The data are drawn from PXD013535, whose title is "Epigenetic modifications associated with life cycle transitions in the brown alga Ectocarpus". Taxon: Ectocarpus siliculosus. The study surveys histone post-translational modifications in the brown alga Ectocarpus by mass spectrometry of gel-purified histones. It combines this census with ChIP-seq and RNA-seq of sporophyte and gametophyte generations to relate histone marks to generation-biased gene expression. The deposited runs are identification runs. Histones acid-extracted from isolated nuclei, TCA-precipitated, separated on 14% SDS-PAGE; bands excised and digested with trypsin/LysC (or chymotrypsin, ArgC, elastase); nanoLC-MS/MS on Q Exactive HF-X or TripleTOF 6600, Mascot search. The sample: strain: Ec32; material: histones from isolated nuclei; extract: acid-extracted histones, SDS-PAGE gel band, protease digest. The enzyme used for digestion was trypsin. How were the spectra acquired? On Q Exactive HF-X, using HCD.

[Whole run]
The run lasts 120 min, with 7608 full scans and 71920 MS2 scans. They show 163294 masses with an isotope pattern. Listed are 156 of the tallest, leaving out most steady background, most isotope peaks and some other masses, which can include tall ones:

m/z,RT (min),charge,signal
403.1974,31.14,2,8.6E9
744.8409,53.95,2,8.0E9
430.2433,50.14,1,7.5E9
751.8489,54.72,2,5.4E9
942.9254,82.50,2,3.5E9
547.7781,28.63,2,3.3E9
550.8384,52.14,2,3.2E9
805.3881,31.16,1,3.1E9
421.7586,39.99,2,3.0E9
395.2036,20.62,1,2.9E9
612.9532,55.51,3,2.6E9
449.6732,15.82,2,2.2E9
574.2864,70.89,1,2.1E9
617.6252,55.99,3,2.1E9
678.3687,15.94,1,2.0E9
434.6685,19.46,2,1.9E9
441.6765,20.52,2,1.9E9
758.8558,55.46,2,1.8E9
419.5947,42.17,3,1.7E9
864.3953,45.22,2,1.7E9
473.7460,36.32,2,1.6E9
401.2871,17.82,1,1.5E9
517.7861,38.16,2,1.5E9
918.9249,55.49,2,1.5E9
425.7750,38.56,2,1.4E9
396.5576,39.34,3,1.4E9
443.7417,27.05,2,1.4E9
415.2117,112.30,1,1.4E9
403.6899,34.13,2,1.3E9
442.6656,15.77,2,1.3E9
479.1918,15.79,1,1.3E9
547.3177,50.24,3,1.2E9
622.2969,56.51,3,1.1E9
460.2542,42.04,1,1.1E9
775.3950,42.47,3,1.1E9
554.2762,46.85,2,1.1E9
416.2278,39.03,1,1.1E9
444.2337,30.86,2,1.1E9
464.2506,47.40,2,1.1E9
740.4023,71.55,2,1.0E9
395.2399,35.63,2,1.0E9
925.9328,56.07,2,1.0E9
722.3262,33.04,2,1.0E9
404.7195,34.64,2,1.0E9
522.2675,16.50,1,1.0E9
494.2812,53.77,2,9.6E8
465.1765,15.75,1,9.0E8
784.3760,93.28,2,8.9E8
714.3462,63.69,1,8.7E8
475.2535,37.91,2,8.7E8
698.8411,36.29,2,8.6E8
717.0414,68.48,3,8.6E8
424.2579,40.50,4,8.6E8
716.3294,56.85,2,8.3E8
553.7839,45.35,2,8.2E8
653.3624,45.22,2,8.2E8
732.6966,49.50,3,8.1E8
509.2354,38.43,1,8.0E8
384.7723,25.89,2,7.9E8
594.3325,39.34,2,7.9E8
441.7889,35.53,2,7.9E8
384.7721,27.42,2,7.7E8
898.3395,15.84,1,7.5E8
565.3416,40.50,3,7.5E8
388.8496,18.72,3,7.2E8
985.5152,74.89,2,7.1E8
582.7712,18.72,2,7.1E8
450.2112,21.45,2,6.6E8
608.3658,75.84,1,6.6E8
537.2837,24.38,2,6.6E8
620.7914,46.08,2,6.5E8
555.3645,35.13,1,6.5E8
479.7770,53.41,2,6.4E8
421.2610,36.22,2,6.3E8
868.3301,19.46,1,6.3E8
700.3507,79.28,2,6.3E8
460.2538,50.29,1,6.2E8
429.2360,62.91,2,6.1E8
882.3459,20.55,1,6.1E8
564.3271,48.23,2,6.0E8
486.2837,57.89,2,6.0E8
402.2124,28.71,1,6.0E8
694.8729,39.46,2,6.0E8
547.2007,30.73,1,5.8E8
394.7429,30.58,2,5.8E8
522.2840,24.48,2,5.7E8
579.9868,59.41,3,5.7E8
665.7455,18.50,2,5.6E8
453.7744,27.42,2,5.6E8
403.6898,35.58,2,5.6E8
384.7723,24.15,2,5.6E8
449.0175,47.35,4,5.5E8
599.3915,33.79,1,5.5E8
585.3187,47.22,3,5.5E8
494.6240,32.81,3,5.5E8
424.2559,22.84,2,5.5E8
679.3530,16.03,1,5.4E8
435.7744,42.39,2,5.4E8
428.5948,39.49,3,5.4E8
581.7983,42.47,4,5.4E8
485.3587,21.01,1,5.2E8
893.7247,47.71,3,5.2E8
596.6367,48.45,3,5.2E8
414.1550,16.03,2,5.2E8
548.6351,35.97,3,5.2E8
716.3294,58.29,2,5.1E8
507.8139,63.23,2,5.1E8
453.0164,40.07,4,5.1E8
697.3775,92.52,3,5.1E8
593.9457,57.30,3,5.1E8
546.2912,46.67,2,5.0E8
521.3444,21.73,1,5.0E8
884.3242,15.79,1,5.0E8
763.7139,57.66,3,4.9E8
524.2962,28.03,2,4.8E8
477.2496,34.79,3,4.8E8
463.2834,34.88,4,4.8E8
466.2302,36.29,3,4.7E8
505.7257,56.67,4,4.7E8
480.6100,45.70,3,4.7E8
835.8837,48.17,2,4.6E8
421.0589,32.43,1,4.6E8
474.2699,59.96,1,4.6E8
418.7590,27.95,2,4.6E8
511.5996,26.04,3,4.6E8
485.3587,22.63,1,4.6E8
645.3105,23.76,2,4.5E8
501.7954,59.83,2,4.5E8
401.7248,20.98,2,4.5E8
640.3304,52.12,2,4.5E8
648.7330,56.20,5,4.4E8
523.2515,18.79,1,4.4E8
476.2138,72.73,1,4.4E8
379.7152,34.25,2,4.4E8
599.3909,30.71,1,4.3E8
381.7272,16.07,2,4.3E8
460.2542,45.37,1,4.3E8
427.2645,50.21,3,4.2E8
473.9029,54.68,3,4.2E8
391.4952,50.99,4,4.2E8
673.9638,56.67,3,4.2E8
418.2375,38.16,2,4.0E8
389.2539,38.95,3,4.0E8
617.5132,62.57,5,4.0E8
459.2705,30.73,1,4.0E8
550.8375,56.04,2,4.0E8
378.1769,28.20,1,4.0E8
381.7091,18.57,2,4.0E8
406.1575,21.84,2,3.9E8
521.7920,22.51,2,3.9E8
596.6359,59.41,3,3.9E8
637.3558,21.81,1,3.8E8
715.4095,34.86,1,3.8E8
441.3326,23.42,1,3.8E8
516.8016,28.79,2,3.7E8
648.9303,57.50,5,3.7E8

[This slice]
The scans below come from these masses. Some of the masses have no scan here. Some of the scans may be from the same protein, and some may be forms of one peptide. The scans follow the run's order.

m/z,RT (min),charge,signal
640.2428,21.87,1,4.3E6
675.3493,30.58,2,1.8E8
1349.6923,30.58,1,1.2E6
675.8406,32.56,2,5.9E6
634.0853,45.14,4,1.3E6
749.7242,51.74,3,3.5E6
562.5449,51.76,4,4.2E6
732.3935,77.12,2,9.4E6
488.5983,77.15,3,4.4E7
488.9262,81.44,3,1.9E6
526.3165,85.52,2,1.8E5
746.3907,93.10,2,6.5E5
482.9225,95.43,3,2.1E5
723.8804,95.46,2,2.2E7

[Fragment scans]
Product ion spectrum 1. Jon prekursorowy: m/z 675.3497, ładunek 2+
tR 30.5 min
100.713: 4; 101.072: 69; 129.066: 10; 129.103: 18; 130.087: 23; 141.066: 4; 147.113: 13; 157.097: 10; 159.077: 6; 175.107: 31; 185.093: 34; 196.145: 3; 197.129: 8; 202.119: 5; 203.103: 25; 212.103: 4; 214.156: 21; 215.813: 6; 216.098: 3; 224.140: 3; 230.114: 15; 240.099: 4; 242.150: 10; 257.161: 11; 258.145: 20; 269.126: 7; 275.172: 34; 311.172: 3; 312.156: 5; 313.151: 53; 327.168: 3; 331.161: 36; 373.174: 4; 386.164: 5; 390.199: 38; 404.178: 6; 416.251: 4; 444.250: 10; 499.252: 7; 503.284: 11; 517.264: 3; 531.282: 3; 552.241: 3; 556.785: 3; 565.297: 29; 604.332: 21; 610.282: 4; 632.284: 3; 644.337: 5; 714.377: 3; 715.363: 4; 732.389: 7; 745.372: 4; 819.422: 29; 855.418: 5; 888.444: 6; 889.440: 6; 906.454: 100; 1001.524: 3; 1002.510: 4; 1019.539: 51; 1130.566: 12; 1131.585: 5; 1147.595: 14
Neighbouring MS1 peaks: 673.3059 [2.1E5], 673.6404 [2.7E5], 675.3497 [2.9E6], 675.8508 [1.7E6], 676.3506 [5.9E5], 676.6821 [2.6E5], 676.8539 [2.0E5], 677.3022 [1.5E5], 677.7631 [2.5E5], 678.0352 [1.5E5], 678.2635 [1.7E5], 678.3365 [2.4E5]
Leading candidate: TTQISSQTIDQK
ID confidence: confident, 99%
Other candidates: nothing close
Source protein: 40S ribosomal protein S18 (Esi_0174_0006, D8LGL2)
Fragment assignments: 101.072 = immonium Q; 129.103 = y1-H2O; 130.087 = y1-NH3; 147.113 = y1; 175.107 = a2; 185.093 = b2-H2O; 202.119 = TQ-CO internal; 203.103 = b2; 212.103 = TQ-H2O internal; 214.156 = QI-CO internal; 216.098 = SQ internal; 230.114 = TQ internal; 242.150 = QI internal; 257.161 = y2-H2O; 258.145 = y2-NH3; 275.172 = y2; 313.151 = b3-H2O; 331.161 = b3; 373.174 = y3-NH3; 390.199 = y3; 404.178 = SSQT internal; 416.251 = a4; 444.250 = b4; 503.284 = y4; 531.282 = b5; 565.297 = y10-H2O^2; 604.332 = y5; 714.377 = y6-H2O; 715.363 = y6-NH3; 732.389 = y6; 819.422 = y7; 888.444 = y8-H2O; 889.440 = y8-H2O isotope; 906.454 = y8; 1001.524 = y9-H2O; 1002.510 = y9-NH3; 1019.539 = y9; 1130.566 = y10-NH3; 1147.595 = y10

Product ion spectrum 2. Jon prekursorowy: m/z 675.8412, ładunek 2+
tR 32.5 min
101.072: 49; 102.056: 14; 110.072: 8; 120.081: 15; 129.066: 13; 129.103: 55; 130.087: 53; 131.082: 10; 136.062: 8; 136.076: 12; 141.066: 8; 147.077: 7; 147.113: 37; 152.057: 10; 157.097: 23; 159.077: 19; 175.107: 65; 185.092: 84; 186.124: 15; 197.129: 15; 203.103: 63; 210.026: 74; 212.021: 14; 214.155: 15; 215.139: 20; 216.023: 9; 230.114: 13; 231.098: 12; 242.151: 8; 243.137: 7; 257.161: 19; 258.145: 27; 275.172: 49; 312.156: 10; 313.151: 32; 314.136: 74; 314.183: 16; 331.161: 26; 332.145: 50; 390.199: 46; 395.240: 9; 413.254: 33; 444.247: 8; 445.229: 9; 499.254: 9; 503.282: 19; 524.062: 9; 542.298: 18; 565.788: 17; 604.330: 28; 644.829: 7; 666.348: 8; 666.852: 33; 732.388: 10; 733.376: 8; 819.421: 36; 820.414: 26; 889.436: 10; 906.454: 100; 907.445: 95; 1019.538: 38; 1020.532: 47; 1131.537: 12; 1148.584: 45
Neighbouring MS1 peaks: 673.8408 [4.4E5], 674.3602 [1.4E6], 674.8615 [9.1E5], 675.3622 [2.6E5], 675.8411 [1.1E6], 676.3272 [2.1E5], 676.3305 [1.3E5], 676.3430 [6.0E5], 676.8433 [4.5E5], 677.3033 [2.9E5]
Against scan 1, the neutral mass is about 0.98 Da heavier. Shared peaks include that scan's y2, y3, y4, y5, y6, y7, y8 and y9. Shifted by that mass: scan 1's b3 to 332.145, b4 to 445.229, y10 to 1148.584.
Leading candidate: TTQ[+0.9840]ISSQTIDQK
ID confidence: fairly confident, 95%
Other candidates: nothing close
Source protein: 40S ribosomal protein S18 (Esi_0174_0006, D8LGL2)
Fragment assignments: 101.072 = immonium Q; 129.103 = y1-H2O; 130.087 = y1-NH3; 147.113 = y1; 175.107 = a2; 185.092 = b2-H2O; 197.129 = TI-H2O internal; 203.103 = b2; 215.139 = TI internal; 230.114 = QT internal; 231.098 = TQ[+0.9840] internal; 257.161 = y2-H2O; 258.145 = y2-NH3; 275.172 = y2; 314.136 = b3-H2O; 332.145 = b3; 390.199 = y3; 445.229 = b4; 503.282 = y4; 565.788 = y10-H2O^2; 604.330 = y5; 732.388 = y6; 819.421 = y7; 906.454 = y8; 1019.538 = y9; 1020.532 = y9 isotope; 1148.584 = y10

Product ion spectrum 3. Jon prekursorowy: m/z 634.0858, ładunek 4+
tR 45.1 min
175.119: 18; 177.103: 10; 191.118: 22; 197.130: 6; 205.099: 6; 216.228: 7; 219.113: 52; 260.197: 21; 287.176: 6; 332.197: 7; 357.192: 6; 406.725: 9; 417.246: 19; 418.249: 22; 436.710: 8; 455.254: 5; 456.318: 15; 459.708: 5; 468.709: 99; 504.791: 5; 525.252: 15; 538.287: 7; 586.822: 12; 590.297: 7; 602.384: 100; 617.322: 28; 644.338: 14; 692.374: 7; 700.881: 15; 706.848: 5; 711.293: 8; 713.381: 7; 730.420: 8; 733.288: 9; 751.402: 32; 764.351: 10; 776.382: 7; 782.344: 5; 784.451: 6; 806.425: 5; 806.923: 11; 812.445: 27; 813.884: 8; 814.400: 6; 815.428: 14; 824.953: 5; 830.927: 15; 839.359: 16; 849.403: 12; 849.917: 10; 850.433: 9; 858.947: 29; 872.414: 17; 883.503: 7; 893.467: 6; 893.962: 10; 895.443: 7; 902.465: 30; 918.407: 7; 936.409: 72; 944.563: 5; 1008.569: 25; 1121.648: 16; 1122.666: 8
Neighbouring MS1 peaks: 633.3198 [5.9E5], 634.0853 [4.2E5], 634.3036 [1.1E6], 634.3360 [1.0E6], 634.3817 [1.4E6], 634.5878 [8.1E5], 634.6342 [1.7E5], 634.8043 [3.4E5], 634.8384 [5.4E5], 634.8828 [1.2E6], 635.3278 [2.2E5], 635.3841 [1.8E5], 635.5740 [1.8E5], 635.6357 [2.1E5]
Leading candidate: TGKTTQISSQTIDQKLRDDLER
ID confidence: confident, 99%
Other candidates: nothing close
Source protein: 40S ribosomal protein S18 (Esi_0174_0006, D8LGL2)
Fragment assignments: 175.119 = y1; 287.176 = b3; 357.192 = b7-NH3^2; 417.246 = y3; 586.822 = y9^2; 617.322 = b6; 644.338 = y10^2; 692.374 = y11-NH3^2; 700.881 = y11^2; 713.381 = b7-NH3; 730.420 = b7; 751.402 = y12^2; 806.425 = y13-H2O^2; 806.923 = y13-NH3^2; 815.428 = y13^2; 850.433 = y14-NH3^2; 858.947 = y14^2; 893.467 = y15-H2O^2; 893.962 = y15-NH3^2; 902.465 = y15^2
Likely interfering peptide: RLPQAM[+15.9949]VPVLK/2 at m/z 634.38, with 260.197 = y2; 456.318 = y4; 812.445 = b7; 1008.569 = b9; 1121.648 = b10

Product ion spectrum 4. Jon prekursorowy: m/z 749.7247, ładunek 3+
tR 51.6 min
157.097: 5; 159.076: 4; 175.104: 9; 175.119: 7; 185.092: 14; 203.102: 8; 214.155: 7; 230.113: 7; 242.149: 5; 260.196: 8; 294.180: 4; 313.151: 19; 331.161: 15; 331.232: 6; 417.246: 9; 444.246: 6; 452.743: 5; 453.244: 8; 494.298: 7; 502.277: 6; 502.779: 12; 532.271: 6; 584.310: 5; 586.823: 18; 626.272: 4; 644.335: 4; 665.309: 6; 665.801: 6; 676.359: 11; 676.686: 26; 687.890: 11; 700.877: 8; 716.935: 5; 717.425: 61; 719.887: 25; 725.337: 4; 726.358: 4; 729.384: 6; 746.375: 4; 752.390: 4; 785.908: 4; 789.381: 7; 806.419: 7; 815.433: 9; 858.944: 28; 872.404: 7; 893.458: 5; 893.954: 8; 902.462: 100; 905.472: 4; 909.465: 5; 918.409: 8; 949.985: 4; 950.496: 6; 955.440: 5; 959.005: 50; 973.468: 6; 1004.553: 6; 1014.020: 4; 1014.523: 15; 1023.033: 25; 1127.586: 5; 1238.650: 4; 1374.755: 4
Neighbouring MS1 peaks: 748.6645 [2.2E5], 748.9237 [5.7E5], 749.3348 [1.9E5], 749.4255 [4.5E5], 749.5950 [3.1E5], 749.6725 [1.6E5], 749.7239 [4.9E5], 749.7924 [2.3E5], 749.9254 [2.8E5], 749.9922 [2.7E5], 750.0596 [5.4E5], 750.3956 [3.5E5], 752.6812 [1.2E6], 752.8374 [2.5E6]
Against scan 3, the neutral mass is about 286.16 Da lighter. Recurring here: scan 3's y1, y3, y9^2, y10^2, y11^2, y13^2, y14^2 and y15^2. Shifted by that mass: that scan's b6 to 331.161 (b3 here).
Leading candidate: TTQISSQTIDQKLRDDLER
ID confidence: confident, 99%
Other candidates: nothing close
Source protein: 40S ribosomal protein S18 (Esi_0174_0006, D8LGL2)
Fragment assignments: 175.119 = y1; 185.092 = b2-H2O; 203.102 = b2; 214.155 = QI-CO internal; 230.113 = TQ internal; 242.149 = QI internal; 313.151 = b3-H2O; 331.161 = b3; 417.246 = y3; 444.246 = b4; 532.271 = y4; 586.823 = y9^2; 644.335 = y10^2; 700.877 = y11^2; 746.375 = b7; 806.419 = y13-H2O^2; 815.433 = y13^2; 858.944 = y14^2; 893.458 = y15-H2O^2; 893.954 = y15-NH3^2; 902.462 = y15^2; 950.496 = y16-NH3^2; 959.005 = y16^2; 1014.020 = y17-H2O^2; 1014.523 = y17-NH3^2; 1023.033 = y17^2

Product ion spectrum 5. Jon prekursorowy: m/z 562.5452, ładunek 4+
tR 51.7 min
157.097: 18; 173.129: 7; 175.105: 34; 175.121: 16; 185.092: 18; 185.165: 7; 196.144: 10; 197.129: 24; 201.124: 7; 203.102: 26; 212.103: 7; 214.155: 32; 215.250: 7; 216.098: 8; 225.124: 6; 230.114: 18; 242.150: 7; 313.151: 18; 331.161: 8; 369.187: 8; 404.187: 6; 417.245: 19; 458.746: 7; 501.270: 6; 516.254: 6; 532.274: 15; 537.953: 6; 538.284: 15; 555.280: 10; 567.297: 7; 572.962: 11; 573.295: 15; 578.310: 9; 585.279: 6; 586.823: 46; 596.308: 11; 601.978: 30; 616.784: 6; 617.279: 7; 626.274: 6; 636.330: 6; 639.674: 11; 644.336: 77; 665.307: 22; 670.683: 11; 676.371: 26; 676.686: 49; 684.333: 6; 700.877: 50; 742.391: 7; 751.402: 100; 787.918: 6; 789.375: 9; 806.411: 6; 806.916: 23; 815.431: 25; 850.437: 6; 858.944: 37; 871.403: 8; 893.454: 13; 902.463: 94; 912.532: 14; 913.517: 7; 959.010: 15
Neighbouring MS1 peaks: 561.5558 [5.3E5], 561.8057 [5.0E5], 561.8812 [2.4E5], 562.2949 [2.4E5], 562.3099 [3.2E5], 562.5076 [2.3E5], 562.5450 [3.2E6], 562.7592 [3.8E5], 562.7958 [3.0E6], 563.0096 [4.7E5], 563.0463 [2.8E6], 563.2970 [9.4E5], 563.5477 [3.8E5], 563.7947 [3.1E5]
The same neutral mass as scan 4, at another charge and at about the same time. Shared peaks include that scan's y4, y9^2, y10^2, y11^2, y13^2, y14^2, y15^2 and y16^2.
Leading candidate: TTQISSQTIDQKLRDDLER
ID confidence: confident, 99%
Other candidates: nothing close
Source protein: 40S ribosomal protein S18 (Esi_0174_0006, D8LGL2)
Fragment assignments: 173.129 = IS-CO internal; 175.105 = a2; 175.121 = y1; 185.092 = b2-H2O; 201.124 = IS internal; 203.102 = b2; 212.103 = TQ-H2O internal; 214.155 = QI-CO internal; 216.098 = SQ internal; 230.114 = TQ internal; 242.150 = QI internal; 313.151 = b3-H2O; 331.161 = b3; 417.245 = y3; 458.746 = y7^2; 501.270 = y12^3; 532.274 = y4; 572.962 = y14^3; 573.295 = y14^3 isotope; 578.310 = y9-NH3^2; 586.823 = y9^2; 601.978 = y15^3; 639.674 = y16^3; 644.336 = y10^2; 700.877 = y11^2; 742.391 = y12-H2O^2; 751.402 = y12^2; 806.916 = y13-NH3^2; 815.431 = y13^2; 850.437 = y14-NH3^2; 858.944 = y14^2; 893.454 = y15-H2O^2; 902.463 = y15^2; 959.010 = y16^2

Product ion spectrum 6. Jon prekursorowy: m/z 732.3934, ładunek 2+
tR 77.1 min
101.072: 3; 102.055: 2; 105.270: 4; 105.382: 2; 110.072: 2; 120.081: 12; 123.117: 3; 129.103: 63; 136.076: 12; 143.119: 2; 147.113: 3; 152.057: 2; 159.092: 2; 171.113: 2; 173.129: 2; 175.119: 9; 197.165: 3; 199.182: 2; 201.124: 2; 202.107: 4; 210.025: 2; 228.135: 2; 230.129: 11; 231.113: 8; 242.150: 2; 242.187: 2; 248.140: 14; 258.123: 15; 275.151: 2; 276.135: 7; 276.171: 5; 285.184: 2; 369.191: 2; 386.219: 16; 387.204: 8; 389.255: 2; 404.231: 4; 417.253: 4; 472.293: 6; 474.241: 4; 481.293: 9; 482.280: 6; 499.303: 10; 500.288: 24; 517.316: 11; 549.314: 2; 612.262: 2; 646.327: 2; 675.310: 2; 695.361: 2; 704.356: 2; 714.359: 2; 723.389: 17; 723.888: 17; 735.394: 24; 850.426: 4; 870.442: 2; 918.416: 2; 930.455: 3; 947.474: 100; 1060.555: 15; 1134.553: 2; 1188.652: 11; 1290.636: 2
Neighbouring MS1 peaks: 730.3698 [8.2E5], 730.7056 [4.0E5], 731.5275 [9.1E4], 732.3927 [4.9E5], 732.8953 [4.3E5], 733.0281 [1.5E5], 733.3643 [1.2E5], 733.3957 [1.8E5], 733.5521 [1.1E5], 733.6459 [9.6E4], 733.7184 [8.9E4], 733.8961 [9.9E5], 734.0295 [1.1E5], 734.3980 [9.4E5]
Leading candidate: QFKIPDWFLNR
ID confidence: confident, 99%
Other candidates: nothing close
Source protein: 40S ribosomal protein S18 (Esi_0174_0006, D8LGL2)
Fragment assignments: 101.072 = a1; 120.081 = immonium F; 159.092 = immonium W; 175.119 = y1; 228.135 = LN internal; 242.187 = KI internal; 248.140 = a2; 258.123 = b2-H2O; 276.135 = b2; 276.171 = FK internal; 386.219 = b3-H2O; 387.204 = b3-NH3; 389.255 = FKI internal; 404.231 = b3; 474.241 = y7^2; 499.303 = b4-H2O; 500.288 = b4-NH3; 517.316 = b4; 549.314 = y4; 723.389 = p-H2O^2; 723.888 = p-NH3^2; 735.394 = y5; 850.426 = y6; 930.455 = y7-NH3; 947.474 = y7; 1060.555 = y8; 1188.652 = y9

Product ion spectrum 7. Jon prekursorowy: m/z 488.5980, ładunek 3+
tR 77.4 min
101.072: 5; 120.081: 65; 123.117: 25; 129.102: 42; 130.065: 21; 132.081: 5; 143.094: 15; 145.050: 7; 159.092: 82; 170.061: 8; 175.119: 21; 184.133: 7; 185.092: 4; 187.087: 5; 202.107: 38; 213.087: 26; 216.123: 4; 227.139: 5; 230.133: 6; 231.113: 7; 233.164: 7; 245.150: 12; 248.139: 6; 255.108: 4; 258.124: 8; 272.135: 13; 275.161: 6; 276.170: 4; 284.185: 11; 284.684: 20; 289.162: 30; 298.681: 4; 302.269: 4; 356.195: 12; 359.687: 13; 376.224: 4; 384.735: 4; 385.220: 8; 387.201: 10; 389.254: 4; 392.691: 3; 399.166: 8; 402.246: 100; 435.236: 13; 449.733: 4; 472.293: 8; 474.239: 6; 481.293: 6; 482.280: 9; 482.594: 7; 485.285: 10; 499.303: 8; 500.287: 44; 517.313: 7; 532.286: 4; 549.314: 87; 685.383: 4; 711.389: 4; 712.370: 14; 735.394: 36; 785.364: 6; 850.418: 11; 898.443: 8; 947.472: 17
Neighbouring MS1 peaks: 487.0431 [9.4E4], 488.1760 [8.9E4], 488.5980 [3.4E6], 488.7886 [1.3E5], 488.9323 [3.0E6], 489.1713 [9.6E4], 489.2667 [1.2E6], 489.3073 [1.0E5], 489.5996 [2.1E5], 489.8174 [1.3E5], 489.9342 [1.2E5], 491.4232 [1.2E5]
Same neutral mass as scan 6, in a different charge state and at about the same time. Recurring here: scan 6's b4, y1, y4, y5, y6, y7 and y7^2.
Leading candidate: QFKIPDWFLNR
ID confidence: confident, 99%
Other candidates: nothing close
Source protein: 40S ribosomal protein S18 (Esi_0174_0006, D8LGL2)
Fragment assignments: 101.072 = a1; 120.081 = immonium F; 159.092 = immonium W; 175.119 = y1; 185.092 = PD-CO internal; 213.087 = PD internal; 248.139 = a2; 258.124 = b2-H2O; 272.135 = y2-NH3; 275.161 = y4^2; 276.170 = FK internal; 289.162 = y2; 298.681 = b5-H2O^2; 356.195 = b6-H2O^2; 359.687 = y5-NH3^2; 385.220 = y3-NH3; 387.201 = b3-NH3; 389.254 = FKI internal; 399.166 = PDW internal; 402.246 = y3; 474.239 = y7^2; 482.594 = p-H2O^3; 499.303 = b4-H2O; 500.287 = b4-NH3; 517.313 = b4; 532.286 = y4-NH3; 549.314 = y4; 711.389 = b6-H2O; 712.370 = b6-NH3; 735.394 = y5; 850.418 = y6; 898.443 = b7-NH3; 947.472 = y7

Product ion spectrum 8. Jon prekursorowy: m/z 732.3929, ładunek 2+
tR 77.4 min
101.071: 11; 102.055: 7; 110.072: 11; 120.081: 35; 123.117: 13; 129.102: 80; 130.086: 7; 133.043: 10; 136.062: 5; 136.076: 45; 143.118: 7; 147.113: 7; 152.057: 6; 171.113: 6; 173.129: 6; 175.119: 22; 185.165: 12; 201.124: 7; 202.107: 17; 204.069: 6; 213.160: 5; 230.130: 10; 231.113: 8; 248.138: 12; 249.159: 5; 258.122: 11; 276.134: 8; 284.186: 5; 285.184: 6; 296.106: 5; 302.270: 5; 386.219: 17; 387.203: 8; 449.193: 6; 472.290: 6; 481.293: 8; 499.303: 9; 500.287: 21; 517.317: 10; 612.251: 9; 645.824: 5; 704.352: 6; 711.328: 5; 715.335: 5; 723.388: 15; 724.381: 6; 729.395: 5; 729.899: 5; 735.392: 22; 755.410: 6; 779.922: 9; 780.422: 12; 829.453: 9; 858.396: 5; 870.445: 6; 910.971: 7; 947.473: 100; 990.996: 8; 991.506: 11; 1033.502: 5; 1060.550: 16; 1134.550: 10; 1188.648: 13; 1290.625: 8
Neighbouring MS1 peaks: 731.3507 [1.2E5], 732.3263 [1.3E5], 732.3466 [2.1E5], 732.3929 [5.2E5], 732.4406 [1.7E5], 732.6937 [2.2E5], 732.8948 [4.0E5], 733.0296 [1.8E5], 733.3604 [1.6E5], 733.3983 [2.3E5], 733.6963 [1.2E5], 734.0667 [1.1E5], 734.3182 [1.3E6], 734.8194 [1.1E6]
Same neutral mass as scan 7, at another charge and at about the same time. Shared peaks include that scan's b4, y1, y5 and y7.
Leading candidate: QFKIPDWFLNR
ID confidence: confident, 99%
Other candidates: nothing close
Source protein: 40S ribosomal protein S18 (Esi_0174_0006, D8LGL2)
Fragment assignments: 101.071 = a1; 120.081 = immonium F; 175.119 = y1; 248.138 = a2; 258.122 = b2-H2O; 276.134 = b2; 386.219 = b3-H2O; 387.203 = b3-NH3; 499.303 = b4-H2O; 500.287 = b4-NH3; 517.317 = b4; 723.388 = p-H2O^2; 729.395 = b6; 735.392 = y5; 947.473 = y7; 1060.550 = y8; 1188.648 = y9

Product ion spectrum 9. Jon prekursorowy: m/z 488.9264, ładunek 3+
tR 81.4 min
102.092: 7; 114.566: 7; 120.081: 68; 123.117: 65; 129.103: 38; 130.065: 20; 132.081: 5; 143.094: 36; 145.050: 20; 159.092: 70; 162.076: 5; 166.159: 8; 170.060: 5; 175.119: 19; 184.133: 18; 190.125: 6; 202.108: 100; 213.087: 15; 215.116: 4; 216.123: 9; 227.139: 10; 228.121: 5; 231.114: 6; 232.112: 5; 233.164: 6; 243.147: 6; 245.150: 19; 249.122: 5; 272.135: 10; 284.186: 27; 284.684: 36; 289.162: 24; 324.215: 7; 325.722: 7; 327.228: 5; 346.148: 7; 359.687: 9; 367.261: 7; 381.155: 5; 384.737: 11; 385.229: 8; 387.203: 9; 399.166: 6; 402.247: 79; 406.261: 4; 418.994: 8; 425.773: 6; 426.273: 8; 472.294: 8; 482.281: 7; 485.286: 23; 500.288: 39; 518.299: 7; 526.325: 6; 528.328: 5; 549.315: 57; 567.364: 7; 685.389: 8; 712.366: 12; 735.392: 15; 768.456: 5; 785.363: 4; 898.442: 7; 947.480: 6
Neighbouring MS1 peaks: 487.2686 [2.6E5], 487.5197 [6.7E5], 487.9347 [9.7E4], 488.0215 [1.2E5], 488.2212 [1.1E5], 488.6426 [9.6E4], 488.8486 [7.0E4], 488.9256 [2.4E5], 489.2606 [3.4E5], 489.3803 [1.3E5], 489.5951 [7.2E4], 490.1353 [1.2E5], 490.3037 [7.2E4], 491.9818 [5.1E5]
Relative to scan 6, this peptide measures about 0.99 Da heavier. Recurring here: that scan's y1, y4, y5 and y7. Shifted by that mass: that scan's b4 to 518.299.
Leading candidate: Q[+0.9840]FKIPDWFLNR
ID confidence: confident, 98%
Other candidates: nothing close
Source protein: 40S ribosomal protein S18 (Esi_0174_0006, D8LGL2)
Fragment assignments: 120.081 = immonium F; 159.092 = immonium W; 175.119 = y1; 213.087 = PD internal; 249.122 = a2; 272.135 = y2-NH3; 289.162 = y2; 359.687 = y5-NH3^2; 387.203 = b3-H2O; 399.166 = PDW internal; 402.247 = y3; 500.288 = b4-H2O; 518.299 = b4; 549.315 = y4; 712.366 = b6-H2O; 735.392 = y5; 898.442 = b7-H2O; 947.480 = y7

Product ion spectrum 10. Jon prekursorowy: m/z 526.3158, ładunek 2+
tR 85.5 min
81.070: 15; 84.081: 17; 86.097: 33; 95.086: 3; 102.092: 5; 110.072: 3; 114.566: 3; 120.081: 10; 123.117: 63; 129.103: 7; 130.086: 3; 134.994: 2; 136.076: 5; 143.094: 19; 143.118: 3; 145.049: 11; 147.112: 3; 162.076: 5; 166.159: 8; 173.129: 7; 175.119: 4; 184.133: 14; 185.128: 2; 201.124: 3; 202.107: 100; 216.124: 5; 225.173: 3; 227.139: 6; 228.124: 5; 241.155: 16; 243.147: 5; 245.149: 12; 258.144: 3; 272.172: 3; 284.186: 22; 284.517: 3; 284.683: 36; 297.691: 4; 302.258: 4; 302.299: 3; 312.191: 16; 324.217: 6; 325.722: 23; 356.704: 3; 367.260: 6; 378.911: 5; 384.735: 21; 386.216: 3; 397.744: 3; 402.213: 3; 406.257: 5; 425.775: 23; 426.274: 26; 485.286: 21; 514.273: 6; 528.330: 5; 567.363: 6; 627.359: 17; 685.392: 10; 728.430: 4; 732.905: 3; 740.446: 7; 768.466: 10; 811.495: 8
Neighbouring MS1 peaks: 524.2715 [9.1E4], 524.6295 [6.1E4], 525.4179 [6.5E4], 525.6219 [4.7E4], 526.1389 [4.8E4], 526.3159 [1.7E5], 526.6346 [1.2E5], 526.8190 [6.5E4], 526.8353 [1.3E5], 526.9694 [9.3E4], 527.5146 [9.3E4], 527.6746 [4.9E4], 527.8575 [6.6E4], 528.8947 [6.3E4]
Leading candidate: [+27.9949]-LVAIIQNPR
ID confidence: leaning, 70%
Other candidates: nothing close
Source protein: 40S ribosomal protein S18 (Esi_0174_0006, D8LGL2), if the peptide is right
Fragment assignments: 86.097 = immonium L/I; 175.119 = y1; 241.155 = b2; 272.172 = y2; 312.191 = b3; 386.216 = y3; 514.273 = y4; 627.359 = y5; 740.446 = y6

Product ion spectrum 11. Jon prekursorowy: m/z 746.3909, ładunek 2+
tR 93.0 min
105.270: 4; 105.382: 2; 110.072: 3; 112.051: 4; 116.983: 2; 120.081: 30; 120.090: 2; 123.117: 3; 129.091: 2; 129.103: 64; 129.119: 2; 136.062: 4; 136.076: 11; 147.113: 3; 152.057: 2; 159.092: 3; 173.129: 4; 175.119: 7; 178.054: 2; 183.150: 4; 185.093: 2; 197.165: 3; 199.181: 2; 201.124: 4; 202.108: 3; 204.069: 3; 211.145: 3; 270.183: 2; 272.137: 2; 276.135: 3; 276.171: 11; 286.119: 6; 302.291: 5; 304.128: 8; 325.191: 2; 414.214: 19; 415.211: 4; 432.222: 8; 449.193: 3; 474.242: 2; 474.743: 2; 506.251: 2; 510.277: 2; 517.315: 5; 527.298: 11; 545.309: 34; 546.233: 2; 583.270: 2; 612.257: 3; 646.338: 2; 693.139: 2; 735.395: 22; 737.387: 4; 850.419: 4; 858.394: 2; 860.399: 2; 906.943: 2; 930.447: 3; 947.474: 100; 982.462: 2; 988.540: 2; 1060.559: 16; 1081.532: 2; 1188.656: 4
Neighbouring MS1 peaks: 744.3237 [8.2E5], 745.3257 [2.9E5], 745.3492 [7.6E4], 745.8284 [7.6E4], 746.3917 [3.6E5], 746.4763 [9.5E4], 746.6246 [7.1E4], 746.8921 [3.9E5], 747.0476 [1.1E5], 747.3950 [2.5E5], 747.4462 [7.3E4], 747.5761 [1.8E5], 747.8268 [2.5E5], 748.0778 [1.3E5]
Relative to scan 6, the neutral mass is about 27.99 Da heavier. The peaks in common include that scan's y1, y5, y6, y7, y7^2, y8 and y9. Moved by the same mass: scan 6's b2 to 304.128, b3 to 432.222, b4 to 545.309.
Leading candidate: [+27.9949]-QFKIPDWFLNR
ID confidence: fairly confident, 85%
Other candidates: nothing close
Source protein: 40S ribosomal protein S18 (Esi_0174_0006, D8LGL2)
Fragment assignments: 120.081 = immonium F; 159.092 = immonium W; 175.119 = y1; 183.150 = IP-CO internal; 211.145 = IP internal; 272.137 = y2-NH3; 276.135 = a2; 276.171 = FK internal; 286.119 = b2-H2O; 304.128 = b2; 414.214 = b3-H2O; 432.222 = b3; 474.242 = y7^2; 474.743 = y7^2 isotope; 517.315 = a4; 527.298 = b4-H2O; 545.309 = b4; 546.233 = PDWF internal; 735.395 = y5; 737.387 = p-H2O^2; 850.419 = y6; 930.447 = y7-NH3; 947.474 = y7; 1060.559 = y8; 1188.656 = y9

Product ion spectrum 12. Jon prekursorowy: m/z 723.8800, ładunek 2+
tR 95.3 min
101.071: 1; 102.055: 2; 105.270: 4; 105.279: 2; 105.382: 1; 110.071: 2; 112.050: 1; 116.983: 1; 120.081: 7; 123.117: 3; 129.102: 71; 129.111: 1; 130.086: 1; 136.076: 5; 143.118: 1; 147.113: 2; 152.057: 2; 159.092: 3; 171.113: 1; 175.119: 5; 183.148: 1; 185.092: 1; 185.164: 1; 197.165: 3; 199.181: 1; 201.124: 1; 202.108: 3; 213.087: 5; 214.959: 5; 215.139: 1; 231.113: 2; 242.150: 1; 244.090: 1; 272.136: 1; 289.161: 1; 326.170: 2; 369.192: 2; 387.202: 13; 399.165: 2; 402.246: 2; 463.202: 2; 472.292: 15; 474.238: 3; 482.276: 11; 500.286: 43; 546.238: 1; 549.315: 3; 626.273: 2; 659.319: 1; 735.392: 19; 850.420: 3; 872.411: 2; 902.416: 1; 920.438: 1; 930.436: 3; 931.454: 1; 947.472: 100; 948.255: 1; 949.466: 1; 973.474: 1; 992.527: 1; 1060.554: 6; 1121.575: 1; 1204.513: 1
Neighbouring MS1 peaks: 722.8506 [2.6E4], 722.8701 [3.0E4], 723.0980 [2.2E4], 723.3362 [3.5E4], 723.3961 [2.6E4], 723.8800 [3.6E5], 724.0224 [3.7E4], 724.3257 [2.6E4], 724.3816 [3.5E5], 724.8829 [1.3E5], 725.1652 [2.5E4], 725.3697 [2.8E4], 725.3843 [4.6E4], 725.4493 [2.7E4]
Compared with scan 8, this peptide measures about 17.03 Da lighter. Recurring here: that scan's y1, y5, y7 and y8. Moved by the same mass: that scan's b4 to 500.286.
Leading candidate: [-17.0265]-QFKIPDWFLNR
ID confidence: confident, 99%
Other candidates: nothing close
Source protein: 40S ribosomal protein S18 (Esi_0174_0006, D8LGL2)
Fragment assignments: 101.071 = immonium Q; 120.081 = immonium F; 159.092 = immonium W; 175.119 = y1; 185.092 = PD-CO internal; 213.087 = PD internal; 231.113 = a2; 272.136 = y2-NH3; 289.161 = y2; 326.170 = IPD internal; 369.192 = b3-H2O; 387.202 = b3; 399.165 = PDW internal; 402.246 = y3; 472.292 = a4; 474.238 = y7^2; 482.276 = b4-H2O; 500.286 = b4; 546.238 = PDWF internal; 549.315 = y4; 659.319 = PDWFL internal; 735.392 = y5; 850.420 = y6; 930.436 = y7-NH3; 947.472 = y7; 1060.554 = y8

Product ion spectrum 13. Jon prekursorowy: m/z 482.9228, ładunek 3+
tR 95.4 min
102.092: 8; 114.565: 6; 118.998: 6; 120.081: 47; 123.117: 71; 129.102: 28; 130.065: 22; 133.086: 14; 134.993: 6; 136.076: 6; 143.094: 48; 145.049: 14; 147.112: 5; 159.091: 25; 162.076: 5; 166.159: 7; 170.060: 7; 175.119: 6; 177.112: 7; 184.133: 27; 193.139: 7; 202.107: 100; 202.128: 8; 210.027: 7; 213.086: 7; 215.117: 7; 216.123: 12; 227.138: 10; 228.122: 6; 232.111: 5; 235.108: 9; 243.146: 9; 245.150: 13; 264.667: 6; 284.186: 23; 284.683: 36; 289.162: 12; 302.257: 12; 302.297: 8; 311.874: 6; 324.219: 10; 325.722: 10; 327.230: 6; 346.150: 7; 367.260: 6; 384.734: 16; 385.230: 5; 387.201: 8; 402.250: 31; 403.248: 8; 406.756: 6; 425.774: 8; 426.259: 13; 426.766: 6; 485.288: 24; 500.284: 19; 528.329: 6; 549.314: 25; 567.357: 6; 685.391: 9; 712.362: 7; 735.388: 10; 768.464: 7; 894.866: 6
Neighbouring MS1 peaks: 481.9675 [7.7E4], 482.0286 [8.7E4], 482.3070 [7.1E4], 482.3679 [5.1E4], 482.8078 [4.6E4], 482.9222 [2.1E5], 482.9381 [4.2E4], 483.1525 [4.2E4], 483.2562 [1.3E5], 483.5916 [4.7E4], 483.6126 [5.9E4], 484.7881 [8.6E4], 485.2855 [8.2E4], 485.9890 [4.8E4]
The same neutral mass as scan 12, at another charge and at about the same time. The peaks in common include scan 12's b3, b4, y1, y2, y3, y4 and y5.
Leading candidate: [-17.0265]-QFKIPDWFLNR
ID confidence: confident, 99%
Other candidates: nothing close
Source protein: 40S ribosomal protein S18 (Esi_0174_0006, D8LGL2)
Fragment assignments: 120.081 = immonium F; 159.091 = immonium W; 175.119 = y1; 289.162 = y2; 387.201 = b3; 402.250 = y3; 500.284 = b4; 549.314 = y4; 712.362 = b6; 735.388 = y5

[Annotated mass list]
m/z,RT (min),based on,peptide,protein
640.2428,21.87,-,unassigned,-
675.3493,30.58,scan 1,TTQISSQTIDQK,40S ribosomal protein S18 (D8LGL2)
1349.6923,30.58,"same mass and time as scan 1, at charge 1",TTQISSQTIDQK,40S ribosomal protein S18 (D8LGL2)
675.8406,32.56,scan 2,TTQ[+0.9840]ISSQTIDQK,40S ribosomal protein S18 (D8LGL2)
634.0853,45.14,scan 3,TGKTTQISSQTIDQKLRDDLER,40S ribosomal protein S18 (D8LGL2)
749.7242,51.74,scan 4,TTQISSQTIDQKLRDDLER,40S ribosomal protein S18 (D8LGL2)
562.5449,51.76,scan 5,TTQISSQTIDQKLRDDLER,40S ribosomal protein S18 (D8LGL2)
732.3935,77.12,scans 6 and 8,QFKIPDWFLNR,40S ribosomal protein S18 (D8LGL2)
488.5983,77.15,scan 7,QFKIPDWFLNR,40S ribosomal protein S18 (D8LGL2)
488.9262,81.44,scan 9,Q[+0.9840]FKIPDWFLNR,40S ribosomal protein S18 (D8LGL2)
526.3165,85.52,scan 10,[+27.9949]-LVAIIQNPR (uncertain),"40S ribosomal protein S18 (D8LGL2), if the peptide is right"
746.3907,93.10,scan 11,[+27.9949]-QFKIPDWFLNR,40S ribosomal protein S18 (D8LGL2)
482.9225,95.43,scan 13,[-17.0265]-QFKIPDWFLNR,40S ribosomal protein S18 (D8LGL2)
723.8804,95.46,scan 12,[-17.0265]-QFKIPDWFLNR,40S ribosomal protein S18 (D8LGL2)

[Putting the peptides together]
- Scans 1, 2, 3, 4, 5, 6, 7, 8, 9, 11, 12 and 13: 4 peptides of 40S ribosomal protein S18 (Esi_0174_0006, D8LGL2). These scans cover residues 116-126 and 132-153 of its 192 residues. Scan 10 may belong here too.